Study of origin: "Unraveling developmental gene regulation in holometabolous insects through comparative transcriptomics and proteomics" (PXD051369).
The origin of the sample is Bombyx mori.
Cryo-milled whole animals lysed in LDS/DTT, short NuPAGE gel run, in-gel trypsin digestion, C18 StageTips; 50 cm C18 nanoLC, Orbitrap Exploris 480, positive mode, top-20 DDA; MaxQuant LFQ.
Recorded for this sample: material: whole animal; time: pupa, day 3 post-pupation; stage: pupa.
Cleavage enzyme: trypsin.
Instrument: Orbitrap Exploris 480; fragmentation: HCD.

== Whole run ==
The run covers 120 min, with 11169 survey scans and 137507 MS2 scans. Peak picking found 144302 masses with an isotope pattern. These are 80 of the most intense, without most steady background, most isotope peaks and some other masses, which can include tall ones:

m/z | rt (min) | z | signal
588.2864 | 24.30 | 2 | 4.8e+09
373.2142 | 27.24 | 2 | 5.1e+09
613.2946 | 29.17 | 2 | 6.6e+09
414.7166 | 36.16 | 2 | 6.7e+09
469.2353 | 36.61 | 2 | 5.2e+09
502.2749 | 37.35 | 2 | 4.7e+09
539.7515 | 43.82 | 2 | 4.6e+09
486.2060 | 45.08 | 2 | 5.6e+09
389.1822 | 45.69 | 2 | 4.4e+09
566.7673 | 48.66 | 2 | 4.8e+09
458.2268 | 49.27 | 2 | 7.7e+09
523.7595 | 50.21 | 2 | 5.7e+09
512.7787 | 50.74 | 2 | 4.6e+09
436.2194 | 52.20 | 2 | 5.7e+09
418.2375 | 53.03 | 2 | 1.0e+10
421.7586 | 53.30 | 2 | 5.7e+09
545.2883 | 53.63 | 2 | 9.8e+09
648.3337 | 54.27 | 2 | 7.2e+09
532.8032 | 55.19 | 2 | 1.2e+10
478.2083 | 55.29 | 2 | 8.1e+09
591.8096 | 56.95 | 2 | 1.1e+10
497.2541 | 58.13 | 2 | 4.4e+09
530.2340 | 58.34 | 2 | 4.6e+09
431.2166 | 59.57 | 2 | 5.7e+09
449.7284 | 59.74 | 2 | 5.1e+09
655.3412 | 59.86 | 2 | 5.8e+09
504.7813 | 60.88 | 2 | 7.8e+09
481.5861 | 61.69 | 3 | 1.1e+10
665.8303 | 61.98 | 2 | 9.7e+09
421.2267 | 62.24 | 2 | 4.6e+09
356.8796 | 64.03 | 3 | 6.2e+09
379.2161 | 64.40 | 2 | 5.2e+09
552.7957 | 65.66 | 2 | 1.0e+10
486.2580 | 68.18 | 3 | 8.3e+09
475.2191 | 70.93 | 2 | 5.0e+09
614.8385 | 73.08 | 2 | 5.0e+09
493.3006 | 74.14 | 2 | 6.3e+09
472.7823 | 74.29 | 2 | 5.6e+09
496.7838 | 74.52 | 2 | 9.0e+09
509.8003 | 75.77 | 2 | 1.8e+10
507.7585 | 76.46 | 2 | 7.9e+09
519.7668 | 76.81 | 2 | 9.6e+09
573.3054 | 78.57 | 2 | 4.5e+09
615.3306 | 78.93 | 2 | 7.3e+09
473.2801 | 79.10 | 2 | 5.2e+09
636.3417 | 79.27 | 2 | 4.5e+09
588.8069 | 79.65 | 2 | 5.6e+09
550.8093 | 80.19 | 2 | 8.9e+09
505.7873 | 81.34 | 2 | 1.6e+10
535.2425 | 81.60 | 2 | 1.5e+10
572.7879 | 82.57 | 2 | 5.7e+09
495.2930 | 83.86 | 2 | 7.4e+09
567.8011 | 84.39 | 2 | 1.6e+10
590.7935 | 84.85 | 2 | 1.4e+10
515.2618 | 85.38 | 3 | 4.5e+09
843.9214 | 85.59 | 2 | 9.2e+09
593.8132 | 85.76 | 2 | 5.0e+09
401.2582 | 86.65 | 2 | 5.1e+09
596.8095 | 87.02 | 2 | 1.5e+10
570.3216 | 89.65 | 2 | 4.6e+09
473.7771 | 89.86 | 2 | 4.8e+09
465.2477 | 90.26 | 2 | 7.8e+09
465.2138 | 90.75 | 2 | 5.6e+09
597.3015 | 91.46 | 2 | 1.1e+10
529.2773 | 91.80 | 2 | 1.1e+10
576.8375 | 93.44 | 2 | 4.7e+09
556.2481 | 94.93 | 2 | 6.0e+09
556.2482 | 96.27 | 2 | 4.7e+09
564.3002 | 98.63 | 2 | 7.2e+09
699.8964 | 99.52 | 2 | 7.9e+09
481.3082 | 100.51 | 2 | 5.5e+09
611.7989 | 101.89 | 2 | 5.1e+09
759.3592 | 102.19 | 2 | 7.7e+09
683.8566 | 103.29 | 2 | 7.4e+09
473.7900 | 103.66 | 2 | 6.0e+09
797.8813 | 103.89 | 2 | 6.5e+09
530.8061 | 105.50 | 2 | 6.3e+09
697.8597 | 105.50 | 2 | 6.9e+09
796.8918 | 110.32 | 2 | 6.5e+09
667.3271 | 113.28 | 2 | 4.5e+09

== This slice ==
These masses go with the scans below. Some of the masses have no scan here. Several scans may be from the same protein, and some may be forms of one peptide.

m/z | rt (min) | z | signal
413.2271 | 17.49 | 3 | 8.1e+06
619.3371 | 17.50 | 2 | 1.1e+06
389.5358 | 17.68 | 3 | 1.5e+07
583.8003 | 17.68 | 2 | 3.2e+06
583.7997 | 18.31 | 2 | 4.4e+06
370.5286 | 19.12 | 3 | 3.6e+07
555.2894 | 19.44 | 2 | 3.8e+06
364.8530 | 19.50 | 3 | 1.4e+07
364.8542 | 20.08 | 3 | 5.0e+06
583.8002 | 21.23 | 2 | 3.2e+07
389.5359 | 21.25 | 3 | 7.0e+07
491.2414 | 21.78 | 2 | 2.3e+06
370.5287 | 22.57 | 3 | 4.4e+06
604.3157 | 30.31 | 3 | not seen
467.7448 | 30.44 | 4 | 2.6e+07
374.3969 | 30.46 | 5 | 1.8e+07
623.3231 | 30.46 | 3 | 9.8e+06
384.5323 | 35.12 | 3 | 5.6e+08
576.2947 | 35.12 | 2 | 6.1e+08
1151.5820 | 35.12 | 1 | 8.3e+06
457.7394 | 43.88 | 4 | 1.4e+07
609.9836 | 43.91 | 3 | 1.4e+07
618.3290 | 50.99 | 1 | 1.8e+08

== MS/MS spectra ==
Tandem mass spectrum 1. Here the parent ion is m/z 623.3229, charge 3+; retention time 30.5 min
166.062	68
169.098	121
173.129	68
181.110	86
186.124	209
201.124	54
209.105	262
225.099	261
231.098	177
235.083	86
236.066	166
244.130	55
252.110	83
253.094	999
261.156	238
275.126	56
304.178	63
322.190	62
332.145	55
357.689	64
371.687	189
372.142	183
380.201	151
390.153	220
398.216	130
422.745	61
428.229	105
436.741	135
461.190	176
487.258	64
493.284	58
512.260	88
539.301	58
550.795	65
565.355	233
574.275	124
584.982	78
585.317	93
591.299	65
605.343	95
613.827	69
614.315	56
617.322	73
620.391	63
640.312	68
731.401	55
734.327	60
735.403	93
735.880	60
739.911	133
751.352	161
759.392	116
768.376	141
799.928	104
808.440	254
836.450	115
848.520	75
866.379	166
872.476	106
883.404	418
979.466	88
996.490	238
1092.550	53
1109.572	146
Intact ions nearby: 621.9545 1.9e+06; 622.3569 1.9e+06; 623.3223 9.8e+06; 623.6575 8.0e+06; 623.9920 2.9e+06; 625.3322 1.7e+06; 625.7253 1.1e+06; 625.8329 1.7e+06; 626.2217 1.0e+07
Assigned peaks:
ion	m/z
y2 +NK	261.156
y3 +H	398.216
y4 +N	512.260
y5 +Q	640.312
y6 +Q	768.376
y7 +D	883.404
y8 +I	996.490
y9 +L	1109.572
y12(2+) +ALK(+57.02)	739.911
y13(2+) +H	808.440
y14(3+) +H	584.982
b2 +DH	253.094
b3 +H	390.153
b4 +A	461.190
b4(2+)	231.098
b5 +L	574.275
b6 +K(+57.02)	759.392
b6(2+)	380.201
b7 +L	872.476
b7(2+)	436.741
b8(2+) +I	493.284
b9(2+) +D	550.795
b12(2+) +QQN	735.880
y2-17	244.130
y6-17	751.352
y7-17	866.379
y8-17	979.466
y9-17	1092.550
y12-17(2+)	731.401
y13-17(2+)	799.928
b2-18	235.083
b3-18	372.142
b6-17(2+)	371.687
b7-17(2+)	428.229
a2	225.099
parent-18(3+)	617.322
internal HA-28	181.110
internal HA	209.105
internal NH	252.110
internal HH	275.126
internal HAL	322.190
y14(3+) iso1	585.317
Leading candidate: DHHALK(+57.02)LIDQQNHNK
ID confidence: 0.90
From: Low molecular mass lipoprotein PBMHP-6 (P09334)

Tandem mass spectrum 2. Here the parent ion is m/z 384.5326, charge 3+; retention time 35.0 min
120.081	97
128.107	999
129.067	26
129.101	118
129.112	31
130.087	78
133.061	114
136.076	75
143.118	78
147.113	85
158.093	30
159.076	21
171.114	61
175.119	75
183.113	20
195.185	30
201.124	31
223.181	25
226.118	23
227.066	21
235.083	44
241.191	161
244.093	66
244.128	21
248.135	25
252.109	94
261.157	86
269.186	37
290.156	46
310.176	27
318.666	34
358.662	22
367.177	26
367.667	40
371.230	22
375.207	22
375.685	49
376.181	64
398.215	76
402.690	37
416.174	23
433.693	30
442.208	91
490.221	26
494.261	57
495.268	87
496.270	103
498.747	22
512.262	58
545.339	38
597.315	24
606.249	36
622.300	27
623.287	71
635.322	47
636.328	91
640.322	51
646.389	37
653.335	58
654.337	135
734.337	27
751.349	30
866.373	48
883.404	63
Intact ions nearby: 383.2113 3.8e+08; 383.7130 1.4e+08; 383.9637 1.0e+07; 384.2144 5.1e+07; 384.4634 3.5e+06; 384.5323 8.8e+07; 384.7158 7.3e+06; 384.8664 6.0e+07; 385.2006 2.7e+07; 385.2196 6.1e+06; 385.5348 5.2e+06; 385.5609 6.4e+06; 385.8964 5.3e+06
Relative to scan 1, this peptide measures about 716.37 Da lighter. Recurring here: scan 1's y2, y3 and y7.
Assigned peaks:
ion	m/z
y1 +K	147.113
y2 +N	261.157
y3 +H	398.215
y7	883.404
y7(2+)	442.208
y8(2+) +I	498.747
b2 +(+42.01)-LI	269.186
y1-18	129.101
y1-17	130.087
y2-17	244.128
y5-17	623.287
y6-17	751.349
y6-17(2+)	376.181
y7-17	866.373
y7-17(2+)	433.693
b4-18	494.261
a1	128.107
a2	241.191
internal DQ	244.093
internal NH	252.109
a1 iso1	129.112
Leading candidate: (+42.01)-LIDQQNHNK
ID confidence: 0.85
From: Low molecular mass lipoprotein PBMHP-6 (P09334)

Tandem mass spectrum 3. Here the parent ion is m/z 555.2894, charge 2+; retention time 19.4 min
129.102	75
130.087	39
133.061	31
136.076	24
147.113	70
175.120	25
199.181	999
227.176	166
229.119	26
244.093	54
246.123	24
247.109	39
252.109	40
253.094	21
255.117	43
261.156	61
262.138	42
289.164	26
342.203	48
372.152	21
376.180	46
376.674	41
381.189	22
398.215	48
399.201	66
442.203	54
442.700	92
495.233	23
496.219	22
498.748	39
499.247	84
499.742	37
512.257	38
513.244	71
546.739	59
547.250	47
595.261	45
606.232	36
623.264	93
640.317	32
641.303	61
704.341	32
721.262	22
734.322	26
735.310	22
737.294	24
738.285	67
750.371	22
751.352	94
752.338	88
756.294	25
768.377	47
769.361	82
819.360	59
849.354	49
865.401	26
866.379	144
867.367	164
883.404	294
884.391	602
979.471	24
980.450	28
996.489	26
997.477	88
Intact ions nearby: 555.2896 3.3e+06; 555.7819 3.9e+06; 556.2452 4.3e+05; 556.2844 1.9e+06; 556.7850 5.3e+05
Compared with scan 2, this peptide measures about 42.01 Da lighter. The peaks in common include that scan's y1, y2, y3, y7, y7(2+) and y8(2+). Moved by the same mass: that scan's b2 to 227.176.
Assigned peaks:
ion	m/z
y1 +K	147.113
y2 +N	261.156
y3 +H	398.215
y4 +N	512.257
y5 +Q	640.317
y6 +Q	768.377
y7 +D	883.404
y7(2+)	442.203
y8 +I	996.489
y8(2+)	498.748
b2 +LI	227.176
b3 +D	342.203
y1-18	129.102
y1-17	130.087
y3-17	381.189
y4-17	495.233
y6-17	751.352
y6-17(2+)	376.180
y7-17	866.379
a2	199.181
internal ID	229.119
internal DQ	244.093
internal NH	252.109
internal DQQ	372.152
Leading candidate: LIDQQNHNK
ID confidence: 0.99
From: Low molecular mass lipoprotein PBMHP-6 (P09334)

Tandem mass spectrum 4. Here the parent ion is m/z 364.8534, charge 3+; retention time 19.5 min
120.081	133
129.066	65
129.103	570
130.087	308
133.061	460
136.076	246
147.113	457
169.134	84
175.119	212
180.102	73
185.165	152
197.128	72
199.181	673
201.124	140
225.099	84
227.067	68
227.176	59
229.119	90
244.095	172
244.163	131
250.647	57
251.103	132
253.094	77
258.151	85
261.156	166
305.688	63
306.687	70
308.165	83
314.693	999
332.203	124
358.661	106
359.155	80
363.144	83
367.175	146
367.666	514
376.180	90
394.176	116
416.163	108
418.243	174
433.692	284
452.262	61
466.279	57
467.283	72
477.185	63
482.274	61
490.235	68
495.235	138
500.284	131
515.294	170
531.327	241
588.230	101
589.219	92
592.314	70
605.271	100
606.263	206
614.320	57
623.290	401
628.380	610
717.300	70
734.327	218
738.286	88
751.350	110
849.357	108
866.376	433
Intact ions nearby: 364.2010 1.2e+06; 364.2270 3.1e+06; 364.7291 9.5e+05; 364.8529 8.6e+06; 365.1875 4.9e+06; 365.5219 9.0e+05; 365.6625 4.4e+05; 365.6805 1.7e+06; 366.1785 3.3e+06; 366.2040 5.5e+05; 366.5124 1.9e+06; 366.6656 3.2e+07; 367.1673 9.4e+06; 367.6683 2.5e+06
Relative to scan 3, this peptide measures about 17.03 Da lighter. Recurring here: scan 3's b2, y1 and y2. Shifted by that mass, divided by the ion's charge: scan 3's y4 to 495.235, y5 to 623.290, y6 to 751.350, y7 to 866.376, y7(2+) to 433.692.
Assigned peaks:
ion	m/z
y1 +K	147.113
y2 +N	261.156
y4 +N(-17.03)H	495.235
y5 +Q	623.290
y6 +Q	751.350
y6(2+)	376.180
y7 +D	866.376
y7(2+)	433.692
y8(2+) +I	490.235
b2 +LI	227.176
y1-18	129.103
y1-17	130.087
y5-17	606.263
y6-17	734.327
y6-17(2+)	367.666
y7-17	849.357
a2	199.181
internal QN(-17.03)H	363.144
internal QN(-17.03)HN	477.185
Leading candidate: LIDQQN(-17.03)HNK
ID confidence: 0.65
Other contenders: LIDQQ(-17.03)NHNK [0.05]
Positional isomers that this scan does not fully resolve.
From: Low molecular mass lipoprotein PBMHP-6 (P09334), if the peptide is right

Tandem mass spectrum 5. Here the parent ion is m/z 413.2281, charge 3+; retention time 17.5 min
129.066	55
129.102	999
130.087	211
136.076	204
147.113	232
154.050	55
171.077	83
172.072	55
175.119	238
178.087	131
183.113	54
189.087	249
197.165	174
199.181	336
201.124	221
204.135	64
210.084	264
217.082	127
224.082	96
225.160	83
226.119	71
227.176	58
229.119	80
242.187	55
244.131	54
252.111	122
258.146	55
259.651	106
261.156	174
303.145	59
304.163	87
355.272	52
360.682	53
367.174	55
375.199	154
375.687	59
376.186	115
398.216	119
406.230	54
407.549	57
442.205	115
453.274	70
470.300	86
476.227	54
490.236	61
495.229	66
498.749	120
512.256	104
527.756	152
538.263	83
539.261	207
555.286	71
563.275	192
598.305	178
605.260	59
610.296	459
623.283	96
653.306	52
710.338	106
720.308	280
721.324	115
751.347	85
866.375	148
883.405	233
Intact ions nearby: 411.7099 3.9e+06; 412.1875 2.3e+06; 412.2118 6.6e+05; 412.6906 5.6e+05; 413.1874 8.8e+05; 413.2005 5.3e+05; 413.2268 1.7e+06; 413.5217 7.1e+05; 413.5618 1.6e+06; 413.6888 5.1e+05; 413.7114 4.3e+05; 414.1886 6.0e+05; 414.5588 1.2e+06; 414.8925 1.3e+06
Against scan 3, this peptide measures about 128.10 Da heavier. The peaks in common include scan 3's y1, y2, y3, y4, y7, y7(2+) and y8(2+). Moved by the same mass: that scan's b2 to 355.272 (b3 here), b3 to 470.300 (b4 here).
Assigned peaks:
ion	m/z
y1 +K	147.113
y2 +N	261.156
y3 +H	398.216
y4 +N	512.256
y7 +DQQ	883.405
y7(2+)	442.205
y8(2+) +I	498.749
y9(2+) +L	555.286
b2 +KL	242.187
b3 +I	355.272
b4 +D	470.300
y1-18	129.102
y1-17	130.087
y2-17	244.131
y4-17	495.229
y5-17	623.283
y6-17	751.347
y7-17	866.375
y8-17(2+)	490.236
b2-17	225.160
b4-17	453.274
parent-17(3+)	407.549
Leading candidate: KLIDQQNHNK
ID confidence: 0.99
From: Low molecular mass lipoprotein PBMHP-6 (P09334)

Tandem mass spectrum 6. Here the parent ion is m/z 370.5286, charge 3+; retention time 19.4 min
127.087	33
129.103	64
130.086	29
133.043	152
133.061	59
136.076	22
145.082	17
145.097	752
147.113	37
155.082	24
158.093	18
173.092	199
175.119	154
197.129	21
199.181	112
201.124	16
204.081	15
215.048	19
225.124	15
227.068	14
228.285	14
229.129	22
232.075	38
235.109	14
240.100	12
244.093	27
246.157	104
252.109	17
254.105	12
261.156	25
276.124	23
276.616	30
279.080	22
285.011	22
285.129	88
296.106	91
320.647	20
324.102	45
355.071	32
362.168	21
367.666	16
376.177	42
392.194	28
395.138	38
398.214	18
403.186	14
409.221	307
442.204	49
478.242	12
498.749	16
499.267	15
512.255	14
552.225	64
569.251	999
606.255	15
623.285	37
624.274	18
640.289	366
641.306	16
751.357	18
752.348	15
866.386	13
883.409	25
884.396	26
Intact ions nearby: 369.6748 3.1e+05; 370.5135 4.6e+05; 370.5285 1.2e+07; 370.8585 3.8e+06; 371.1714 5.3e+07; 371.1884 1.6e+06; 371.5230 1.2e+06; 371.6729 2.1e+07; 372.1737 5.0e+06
The same neutral mass as scan 3, at another charge and at about the same time. Recurring here: that scan's y1, y2, y3, y4, y7, y7(2+) and y8(2+).
Assigned peaks:
ion	m/z
y1 +K	147.113
y2 +N	261.156
y3 +H	398.214
y4 +N	512.255
y7 +DQQ	883.409
y7(2+)	442.204
y8(2+) +I	498.749
y1-18	129.103
y1-17	130.086
y5-17	623.285
y6-17	751.357
y6-17(2+)	376.177
y7-17	866.386
a2	199.181
Leading candidate: LIDQQNHNK
ID confidence: 0.90
From: Low molecular mass lipoprotein PBMHP-6 (P09334)

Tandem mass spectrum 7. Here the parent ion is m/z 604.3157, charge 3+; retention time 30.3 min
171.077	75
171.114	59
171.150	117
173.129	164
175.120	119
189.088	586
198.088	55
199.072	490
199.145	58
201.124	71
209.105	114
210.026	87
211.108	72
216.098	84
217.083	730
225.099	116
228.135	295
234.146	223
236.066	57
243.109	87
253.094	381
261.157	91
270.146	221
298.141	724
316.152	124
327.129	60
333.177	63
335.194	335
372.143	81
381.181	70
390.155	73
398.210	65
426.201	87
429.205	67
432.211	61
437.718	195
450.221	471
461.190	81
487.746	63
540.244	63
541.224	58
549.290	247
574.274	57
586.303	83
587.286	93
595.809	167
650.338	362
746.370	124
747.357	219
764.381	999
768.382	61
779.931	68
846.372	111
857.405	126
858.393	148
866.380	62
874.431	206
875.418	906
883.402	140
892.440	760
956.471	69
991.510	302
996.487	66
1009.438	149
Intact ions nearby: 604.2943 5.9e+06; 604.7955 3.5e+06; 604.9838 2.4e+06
Against scan 1, this peptide measures about 57.02 Da lighter. The peaks in common include scan 1's b3, b4, b5, y2, y3, y6, y7 and y8. Moved by the same mass, divided by the ion's charge: scan 1's y13(2+) to 779.931.
Assigned peaks:
ion	m/z
y2 +NK	261.157
y3 +H	398.210
y6 +QQN	768.382
y7 +D	883.402
y8 +I	996.487
y13(2+)	779.931
b2 +DH	253.094
b3 +H	390.155
b4 +A	461.190
b5 +L	574.274
b11(2+)	650.338
y7-17	866.380
b3-18	372.143
a2	225.099
Leading candidate: DHHALKLIDQQNHNK
ID confidence: 0.90
From: Low molecular mass lipoprotein PBMHP-6 (P09334)
Another precursor seems to contribute: DTVQNTVDTSK, 2+, precursor 604.29. Ions: b2 217.083, y2 234.146, b3 316.152, y3 335.194, y4 450.221, y5 549.290, y7 764.381, y8 892.440, y9 991.510

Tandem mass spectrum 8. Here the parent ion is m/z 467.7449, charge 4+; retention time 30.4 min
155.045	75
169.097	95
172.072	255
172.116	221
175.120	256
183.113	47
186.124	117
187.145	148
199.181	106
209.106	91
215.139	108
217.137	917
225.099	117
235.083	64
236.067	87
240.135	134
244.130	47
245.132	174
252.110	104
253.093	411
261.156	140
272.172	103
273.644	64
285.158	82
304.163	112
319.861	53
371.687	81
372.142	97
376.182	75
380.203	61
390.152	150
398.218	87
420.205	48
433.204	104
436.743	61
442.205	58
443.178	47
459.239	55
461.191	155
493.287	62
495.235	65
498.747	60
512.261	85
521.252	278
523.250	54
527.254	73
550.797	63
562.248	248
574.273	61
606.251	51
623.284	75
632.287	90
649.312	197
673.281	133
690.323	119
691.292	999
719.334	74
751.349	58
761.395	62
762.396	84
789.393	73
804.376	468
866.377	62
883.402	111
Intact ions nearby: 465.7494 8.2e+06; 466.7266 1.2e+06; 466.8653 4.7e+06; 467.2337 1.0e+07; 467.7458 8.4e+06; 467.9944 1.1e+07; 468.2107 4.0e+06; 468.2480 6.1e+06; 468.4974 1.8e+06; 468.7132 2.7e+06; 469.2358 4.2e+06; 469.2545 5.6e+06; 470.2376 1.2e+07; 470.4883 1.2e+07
The same neutral mass as scan 1, in a different charge state and at about the same time. The peaks in common include that scan's b6(2+), b7(2+), b8(2+), b9(2+), y2, y3, y4 and y7.
Assigned peaks:
ion	m/z
y2 +NK	261.156
y3 +H	398.218
y4 +N	512.261
y7 +DQQ	883.402
y7(2+)	442.205
y8(2+) +I	498.747
b2 +DH	253.093
b3 +H	390.152
b4 +A	461.191
b5 +L	574.273
b6(2+) +K(+57.02)	380.203
b7(2+) +L	436.743
b8(2+) +I	493.287
b9(2+) +D	550.797
y2-17	244.130
y4-17	495.235
y5-17	623.284
y6-17	751.349
y6-17(2+)	376.182
y7-17	866.377
y7-18(2+)	433.204
b2-18	235.083
b3-18	372.142
b4-18	443.178
b6-17(2+)	371.687
a2	225.099
Leading candidate: DHHALK(+57.02)LIDQQNHNK
ID confidence: 0.90
From: Low molecular mass lipoprotein PBMHP-6 (P09334)

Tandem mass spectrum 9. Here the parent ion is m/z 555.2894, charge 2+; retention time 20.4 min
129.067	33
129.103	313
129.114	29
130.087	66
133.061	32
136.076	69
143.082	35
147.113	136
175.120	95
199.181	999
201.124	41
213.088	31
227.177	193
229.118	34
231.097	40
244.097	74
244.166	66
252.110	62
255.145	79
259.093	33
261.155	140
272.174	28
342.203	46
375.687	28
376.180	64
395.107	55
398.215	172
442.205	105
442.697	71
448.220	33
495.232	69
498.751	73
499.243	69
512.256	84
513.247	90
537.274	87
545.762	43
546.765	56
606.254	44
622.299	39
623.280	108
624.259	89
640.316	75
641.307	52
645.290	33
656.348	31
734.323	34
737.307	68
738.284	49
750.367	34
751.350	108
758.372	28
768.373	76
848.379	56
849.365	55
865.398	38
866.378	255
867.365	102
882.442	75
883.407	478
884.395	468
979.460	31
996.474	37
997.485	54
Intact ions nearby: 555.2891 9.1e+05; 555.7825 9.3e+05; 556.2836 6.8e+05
Same precursor as scan 3. The peaks in common include that scan's y3, y4, y5, y6, y7, y7(2+), y8 and y8(2+).
Assigned peaks:
ion	m/z
y1 +K	147.113
y2 +N	261.155
y3 +H	398.215
y4 +N	512.256
y5 +Q	640.316
y6 +Q	768.373
y7 +D	883.407
y7(2+)	442.205
y8 +I	996.474
y8(2+)	498.751
b2 +LI	227.177
b3 +D	342.203
y1-18	129.103
y1-17	130.087
y4-17	495.232
y5-17	623.280
y6-17	751.350
y6-17(2+)	376.180
y7-18	865.398
y7-17	866.378
y8-17	979.460
a2	199.181
internal ID-28	201.124
internal ID	229.118
internal NH	252.110
Leading candidate: LIDQQNHNK
ID confidence: 0.99
From: Low molecular mass lipoprotein PBMHP-6 (P09334)

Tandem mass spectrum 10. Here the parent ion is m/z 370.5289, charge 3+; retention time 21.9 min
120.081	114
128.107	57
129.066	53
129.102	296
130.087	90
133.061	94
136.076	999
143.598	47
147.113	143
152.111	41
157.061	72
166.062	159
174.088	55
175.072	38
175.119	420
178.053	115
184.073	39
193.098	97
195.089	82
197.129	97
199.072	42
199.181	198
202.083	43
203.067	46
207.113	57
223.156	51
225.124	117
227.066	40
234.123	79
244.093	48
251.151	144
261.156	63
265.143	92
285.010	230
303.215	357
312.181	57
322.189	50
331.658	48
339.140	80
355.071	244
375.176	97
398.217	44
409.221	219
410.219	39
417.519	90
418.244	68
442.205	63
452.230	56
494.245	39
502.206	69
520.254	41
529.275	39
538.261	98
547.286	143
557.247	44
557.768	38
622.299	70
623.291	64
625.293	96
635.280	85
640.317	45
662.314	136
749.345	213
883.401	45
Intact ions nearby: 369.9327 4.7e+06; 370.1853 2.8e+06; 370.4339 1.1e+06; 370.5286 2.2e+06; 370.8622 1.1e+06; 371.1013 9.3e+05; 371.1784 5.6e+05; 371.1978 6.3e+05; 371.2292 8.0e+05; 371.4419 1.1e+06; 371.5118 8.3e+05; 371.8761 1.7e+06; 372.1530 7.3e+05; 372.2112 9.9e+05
The same neutral mass as scan 3, at another charge, but 3 min later. The peaks in common include scan 3's y1, y2, y3, y5, y7 and y7(2+).
Assigned peaks:
ion	m/z
y1 +K	147.113
y2 +N	261.156
y3 +H	398.217
y5 +QN	640.317
y7 +DQ	883.401
y7(2+)	442.205
y1-18	129.102
y1-17	130.087
y4-18	494.245
y5-17	623.291
a2	199.181
Leading candidate: LIDQQNHNK
ID confidence: 0.90
From: Low molecular mass lipoprotein PBMHP-6 (P09334)
Another precursor seems to contribute: IIHGSGYSDEDKR, 4+, precursor 369.93. Ions: y1 175.119, y2 303.215, y3 418.244, y4 547.286, y5 662.314, y6 749.345

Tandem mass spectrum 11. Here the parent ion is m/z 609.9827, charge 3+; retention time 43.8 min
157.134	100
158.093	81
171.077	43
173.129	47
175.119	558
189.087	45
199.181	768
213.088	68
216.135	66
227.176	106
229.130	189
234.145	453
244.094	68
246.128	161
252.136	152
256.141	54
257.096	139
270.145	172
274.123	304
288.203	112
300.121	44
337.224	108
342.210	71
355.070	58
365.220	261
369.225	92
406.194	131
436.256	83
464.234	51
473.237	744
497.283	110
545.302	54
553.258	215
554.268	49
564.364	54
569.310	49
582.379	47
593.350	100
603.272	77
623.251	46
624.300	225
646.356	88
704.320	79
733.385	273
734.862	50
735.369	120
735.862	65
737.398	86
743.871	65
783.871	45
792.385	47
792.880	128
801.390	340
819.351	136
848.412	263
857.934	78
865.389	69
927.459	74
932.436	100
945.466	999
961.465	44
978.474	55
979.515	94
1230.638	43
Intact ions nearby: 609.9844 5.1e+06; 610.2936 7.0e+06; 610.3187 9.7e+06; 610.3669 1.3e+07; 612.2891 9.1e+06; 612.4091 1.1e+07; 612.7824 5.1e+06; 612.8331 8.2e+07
Relative to scan 3, this peptide measures about 718.36 Da heavier. The peaks in common include that scan's b2. Moved by the same mass, divided by the ion's charge: that scan's y2 to 979.515 (y9 here), y4 to 1230.638 (y11 here), y7(2+) to 801.390 (y14(2+) here), y8(2+) to 857.934 (y15(2+) here).
Assigned peaks:
ion	m/z
y2 +SK	234.145
y4 +GD	406.194
y5 +F	553.258
y6 +A	624.300
y9 +NKI	979.515
y11 +NH	1230.638
y13(2+) +QQ	743.871
y14(2+) +D	801.390
y15(2+) +I	857.934
b2 +LI	227.176
y2-18	216.135
y13-18(2+)	734.862
y13-17(2+)	735.369
y14-18(2+)	792.385
y14-17(2+)	792.880
b8-18	945.466
b8-18(2+)	473.237
a2	199.181
internal DQ	244.094
Leading candidate: LIDQQNHNKIAFGDSK
ID confidence: 0.99
From: Low molecular mass lipoprotein PBMHP-6 (P09334)

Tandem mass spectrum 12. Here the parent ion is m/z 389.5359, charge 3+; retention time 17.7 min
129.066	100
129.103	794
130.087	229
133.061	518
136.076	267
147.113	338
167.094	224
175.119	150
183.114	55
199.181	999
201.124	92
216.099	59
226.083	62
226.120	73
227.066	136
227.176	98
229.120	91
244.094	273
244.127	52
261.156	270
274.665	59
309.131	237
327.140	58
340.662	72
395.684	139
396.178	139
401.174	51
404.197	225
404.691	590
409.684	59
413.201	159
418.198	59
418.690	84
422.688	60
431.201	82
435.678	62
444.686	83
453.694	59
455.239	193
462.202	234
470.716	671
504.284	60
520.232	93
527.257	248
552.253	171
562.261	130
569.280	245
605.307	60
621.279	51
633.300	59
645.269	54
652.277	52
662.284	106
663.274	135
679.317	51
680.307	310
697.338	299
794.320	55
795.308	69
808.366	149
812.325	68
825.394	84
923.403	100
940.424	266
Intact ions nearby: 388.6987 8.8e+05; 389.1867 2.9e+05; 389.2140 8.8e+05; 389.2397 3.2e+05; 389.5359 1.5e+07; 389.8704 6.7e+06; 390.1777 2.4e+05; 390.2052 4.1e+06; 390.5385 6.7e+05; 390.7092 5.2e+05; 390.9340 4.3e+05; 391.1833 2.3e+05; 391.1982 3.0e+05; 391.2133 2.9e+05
Relative to scan 10, the neutral mass is about 57.02 Da heavier. Shared peaks include scan 10's y1 and y2. Moved by the same mass, divided by the ion's charge: that scan's y3 to 455.239, y5 to 697.338, y7 to 940.424, y7(2+) to 470.716.
Assigned peaks:
ion	m/z
y1 +K	147.113
y2 +N	261.156
y3 +H(+57.02)	455.239
y4 +N	569.280
y5 +Q	697.338
y6 +Q	825.394
y6(2+)	413.201
y7 +D	940.424
y7(2+)	470.716
y8(2+) +I	527.257
b2 +LI	227.176
y1-18	129.103
y1-17	130.087
y2-17	244.127
y4-17	552.253
y5-17	680.307
y5-17(2+)	340.662
y6-17	808.366
y6-17(2+)	404.691
y7-17	923.403
y7-17(2+)	462.202
a2	199.181
internal ID-28	201.124
internal DQ-28	216.099
internal ID	229.120
internal DQ	244.094
internal NH(+57.02)	309.131
Leading candidate: LIDQQNH(+57.02)NK
ID confidence: 0.90
From: Low molecular mass lipoprotein PBMHP-6 (P09334)

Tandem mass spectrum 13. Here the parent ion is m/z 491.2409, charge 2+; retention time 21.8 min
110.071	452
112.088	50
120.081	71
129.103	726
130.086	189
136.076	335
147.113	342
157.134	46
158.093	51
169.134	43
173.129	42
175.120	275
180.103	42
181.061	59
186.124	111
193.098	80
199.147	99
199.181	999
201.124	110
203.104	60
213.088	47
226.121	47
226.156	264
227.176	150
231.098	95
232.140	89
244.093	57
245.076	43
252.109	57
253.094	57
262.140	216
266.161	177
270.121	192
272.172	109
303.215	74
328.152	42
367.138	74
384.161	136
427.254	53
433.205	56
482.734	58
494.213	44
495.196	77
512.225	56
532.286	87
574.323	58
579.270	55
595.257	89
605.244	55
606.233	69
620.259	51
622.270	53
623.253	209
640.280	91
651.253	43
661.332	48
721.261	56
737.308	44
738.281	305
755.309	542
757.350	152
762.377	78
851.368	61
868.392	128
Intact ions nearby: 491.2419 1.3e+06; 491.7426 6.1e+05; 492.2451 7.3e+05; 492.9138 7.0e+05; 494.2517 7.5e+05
Compared with scan 6, this peptide measures about 128.10 Da lighter. Shifted by that mass: scan 6's y3 to 270.121 (y2 here), y4 to 384.161 (y3 here), y7 to 755.309 (y6 here).
Assigned peaks:
ion	m/z
y2 +HN	270.121
y3 +N	384.161
y4 +Q	512.225
y5 +Q	640.280
y6 +D	755.309
y7 +I	868.392
b2 +LI	227.176
y2-18	252.109
y2-17	253.094
y3-17	367.138
y4-18	494.213
y4-17	495.196
y5-17	623.253
y6-17	738.281
y7-17	851.368
a2	199.181
parent-17(2+)	482.734
internal DQ	244.093
imm H	110.071
Leading candidate: LIDQQNHN
ID confidence: 0.99
From: Low molecular mass lipoprotein PBMHP-6 (P09334)

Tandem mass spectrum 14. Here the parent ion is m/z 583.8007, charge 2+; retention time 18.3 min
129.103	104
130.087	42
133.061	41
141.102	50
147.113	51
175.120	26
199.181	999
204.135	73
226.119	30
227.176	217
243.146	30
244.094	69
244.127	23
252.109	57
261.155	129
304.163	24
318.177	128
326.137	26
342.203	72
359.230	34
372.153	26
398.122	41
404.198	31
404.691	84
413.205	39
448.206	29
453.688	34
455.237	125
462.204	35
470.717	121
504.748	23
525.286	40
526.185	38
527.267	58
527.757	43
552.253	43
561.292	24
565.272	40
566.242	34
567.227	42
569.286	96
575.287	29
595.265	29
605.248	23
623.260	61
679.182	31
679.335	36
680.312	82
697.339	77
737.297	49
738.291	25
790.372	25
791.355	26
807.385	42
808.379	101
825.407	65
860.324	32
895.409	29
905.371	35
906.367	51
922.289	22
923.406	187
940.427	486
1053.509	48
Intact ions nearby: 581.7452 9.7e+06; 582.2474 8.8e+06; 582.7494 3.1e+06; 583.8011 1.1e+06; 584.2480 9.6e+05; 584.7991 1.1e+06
Same neutral mass as scan 12, in a different charge state. Shared peaks include that scan's y1, y2, y3, y4, y5, y6(2+), y7 and y7(2+).
Assigned peaks:
ion	m/z
y1 +K	147.113
y2 +N	261.155
y3 +H(+57.02)	455.237
y4 +N	569.286
y5 +Q	697.339
y6(2+) +Q	413.205
y7 +D	940.427
y7(2+)	470.717
y8 +I	1053.509
b2 +LI	227.176
b3 +D	342.203
y1-18	129.103
y1-17	130.087
y2-18	243.146
y2-17	244.127
y4-17	552.253
y5-17	680.312
y6-17	808.379
y6-17(2+)	404.691
y7-17	923.406
y7-17(2+)	462.204
a2	199.181
parent-17(2+)	575.287
internal DQ	244.094
internal DQQ	372.153
Leading candidate: LIDQQNH(+57.02)NK
ID confidence: 0.75
From: Low molecular mass lipoprotein PBMHP-6 (P09334), if the peptide is right

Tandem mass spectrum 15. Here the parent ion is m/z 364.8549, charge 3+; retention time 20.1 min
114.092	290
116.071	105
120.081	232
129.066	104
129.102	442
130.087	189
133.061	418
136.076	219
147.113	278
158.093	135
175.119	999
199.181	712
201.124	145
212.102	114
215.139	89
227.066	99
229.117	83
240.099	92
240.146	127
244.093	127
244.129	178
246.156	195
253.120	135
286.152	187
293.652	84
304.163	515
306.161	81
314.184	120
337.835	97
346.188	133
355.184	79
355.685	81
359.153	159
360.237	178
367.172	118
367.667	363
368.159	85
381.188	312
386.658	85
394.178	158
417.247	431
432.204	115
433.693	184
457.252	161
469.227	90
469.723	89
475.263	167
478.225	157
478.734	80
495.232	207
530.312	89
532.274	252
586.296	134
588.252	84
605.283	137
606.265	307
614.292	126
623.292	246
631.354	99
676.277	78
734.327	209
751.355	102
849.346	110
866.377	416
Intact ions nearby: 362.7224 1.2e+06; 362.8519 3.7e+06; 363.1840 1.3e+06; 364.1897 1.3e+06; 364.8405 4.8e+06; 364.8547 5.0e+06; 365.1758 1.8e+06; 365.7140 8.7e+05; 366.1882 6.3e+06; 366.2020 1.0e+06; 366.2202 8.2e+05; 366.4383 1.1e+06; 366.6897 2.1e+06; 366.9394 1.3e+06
Compared with scan 6, this peptide measures about 17.02 Da lighter. The peaks in common include that scan's y1. Shifted by that mass, divided by the ion's charge: scan 6's y2 to 244.129, y3 to 381.188, y4 to 495.232, y7 to 866.377, y7(2+) to 433.693.
Assigned peaks:
ion	m/z
y1 +K	147.113
y2 +N(-17.03)	244.129
y3 +H	381.188
y4 +N	495.232
y5 +Q	623.292
y6 +Q	751.355
y7 +D	866.377
y7(2+)	433.693
y1-18	129.102
y1-17	130.087
y5-17	606.265
y6-17	734.327
y6-17(2+)	367.667
y7-17	849.346
a2	199.181
Leading candidate: LIDQQNHN(-17.03)K
ID confidence: 0.65
Other contenders: LIDQQN(-17.03)HNK [0.05]
Positional isomers that this scan does not fully resolve.
From: Low molecular mass lipoprotein PBMHP-6 (P09334), if the peptide is right

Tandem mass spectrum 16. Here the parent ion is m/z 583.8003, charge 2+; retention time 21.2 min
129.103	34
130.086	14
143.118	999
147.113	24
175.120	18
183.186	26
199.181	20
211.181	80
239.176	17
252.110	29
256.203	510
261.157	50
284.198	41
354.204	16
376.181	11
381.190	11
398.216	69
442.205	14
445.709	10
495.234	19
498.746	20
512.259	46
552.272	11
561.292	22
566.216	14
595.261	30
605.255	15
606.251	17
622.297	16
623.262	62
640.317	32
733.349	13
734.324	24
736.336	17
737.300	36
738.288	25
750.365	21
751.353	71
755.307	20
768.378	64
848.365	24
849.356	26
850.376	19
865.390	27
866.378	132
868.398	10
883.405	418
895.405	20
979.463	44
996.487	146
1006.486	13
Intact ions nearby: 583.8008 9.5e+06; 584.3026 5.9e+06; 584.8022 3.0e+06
Against scan 10, this peptide measures about 57.02 Da heavier. The peaks in common include that scan's y1, y2, y3, y5, y7 and y7(2+).
Assigned peaks:
ion	m/z
y1 +K	147.113
y2 +N	261.157
y3 +H	398.216
y4 +N	512.259
y5 +Q	640.317
y6 +Q	768.378
y7 +D	883.405
y7(2+)	442.205
y8 +I	996.487
y8(2+)	498.746
b2 +(+57.02)-LI	284.198
y1-18	129.103
y1-17	130.086
y3-17	381.190
y4-17	495.234
y6-17	751.353
y6-17(2+)	376.181
y7-18	865.390
y7-17	866.378
y8-17	979.463
a1	143.118
a2	256.203
internal NH	252.110
Leading candidate: (+57.02)-LIDQQNHNK
ID confidence: 0.85
From: Low molecular mass lipoprotein PBMHP-6 (P09334)

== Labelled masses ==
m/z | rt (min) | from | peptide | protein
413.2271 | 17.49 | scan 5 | KLIDQQNHNK | Low molecular mass lipoprotein PBMHP-6 (P09334)
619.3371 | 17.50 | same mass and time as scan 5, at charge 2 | KLIDQQNHNK | Low molecular mass lipoprotein PBMHP-6 (P09334)
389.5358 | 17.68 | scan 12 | LIDQQNH(+57.02)NK | Low molecular mass lipoprotein PBMHP-6 (P09334)
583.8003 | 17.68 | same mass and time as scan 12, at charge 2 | LIDQQNH(+57.02)NK | Low molecular mass lipoprotein PBMHP-6 (P09334)
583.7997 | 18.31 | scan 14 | LIDQQNH(+57.02)NK (uncertain) | Low molecular mass lipoprotein PBMHP-6 (P09334), if the peptide is right
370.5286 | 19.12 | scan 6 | LIDQQNHNK | Low molecular mass lipoprotein PBMHP-6 (P09334)
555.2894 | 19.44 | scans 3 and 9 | LIDQQNHNK | Low molecular mass lipoprotein PBMHP-6 (P09334)
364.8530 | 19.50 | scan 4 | LIDQQN(-17.03)HNK (uncertain) | Low molecular mass lipoprotein PBMHP-6 (P09334), if the peptide is right
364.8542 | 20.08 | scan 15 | LIDQQNHN(-17.03)K (uncertain) | Low molecular mass lipoprotein PBMHP-6 (P09334), if the peptide is right
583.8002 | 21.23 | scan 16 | (+57.02)-LIDQQNHNK | Low molecular mass lipoprotein PBMHP-6 (P09334)
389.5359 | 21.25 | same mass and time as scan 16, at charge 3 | (+57.02)-LIDQQNHNK | Low molecular mass lipoprotein PBMHP-6 (P09334)
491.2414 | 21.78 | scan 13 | LIDQQNHN | Low molecular mass lipoprotein PBMHP-6 (P09334)
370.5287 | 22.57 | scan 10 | LIDQQNHNK | Low molecular mass lipoprotein PBMHP-6 (P09334)
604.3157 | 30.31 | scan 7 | DHHALKLIDQQNHNK | Low molecular mass lipoprotein PBMHP-6 (P09334)
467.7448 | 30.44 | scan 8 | DHHALK(+57.02)LIDQQNHNK | Low molecular mass lipoprotein PBMHP-6 (P09334)
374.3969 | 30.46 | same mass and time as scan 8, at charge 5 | DHHALK(+57.02)LIDQQNHNK | Low molecular mass lipoprotein PBMHP-6 (P09334)
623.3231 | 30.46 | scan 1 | DHHALK(+57.02)LIDQQNHNK | Low molecular mass lipoprotein PBMHP-6 (P09334)
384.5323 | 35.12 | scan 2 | (+42.01)-LIDQQNHNK | Low molecular mass lipoprotein PBMHP-6 (P09334)
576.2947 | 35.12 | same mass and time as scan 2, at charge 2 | (+42.01)-LIDQQNHNK | Low molecular mass lipoprotein PBMHP-6 (P09334)
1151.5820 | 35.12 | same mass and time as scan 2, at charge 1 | (+42.01)-LIDQQNHNK | Low molecular mass lipoprotein PBMHP-6 (P09334)
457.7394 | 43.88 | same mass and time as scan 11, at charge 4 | LIDQQNHNKIAFGDSK | Low molecular mass lipoprotein PBMHP-6 (P09334)
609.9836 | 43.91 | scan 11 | LIDQQNHNKIAFGDSK | Low molecular mass lipoprotein PBMHP-6 (P09334)
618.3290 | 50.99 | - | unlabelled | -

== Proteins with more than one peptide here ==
- Scans 1, 2, 3, 5, 6, 7, 8, 9, 10, 11, 12, 13 and 16: 5 peptides of Low molecular mass lipoprotein PBMHP-6 (P09334). These scans cover residues 116-137 of its 256 residues. Scans 4, 14 and 15 may belong here too.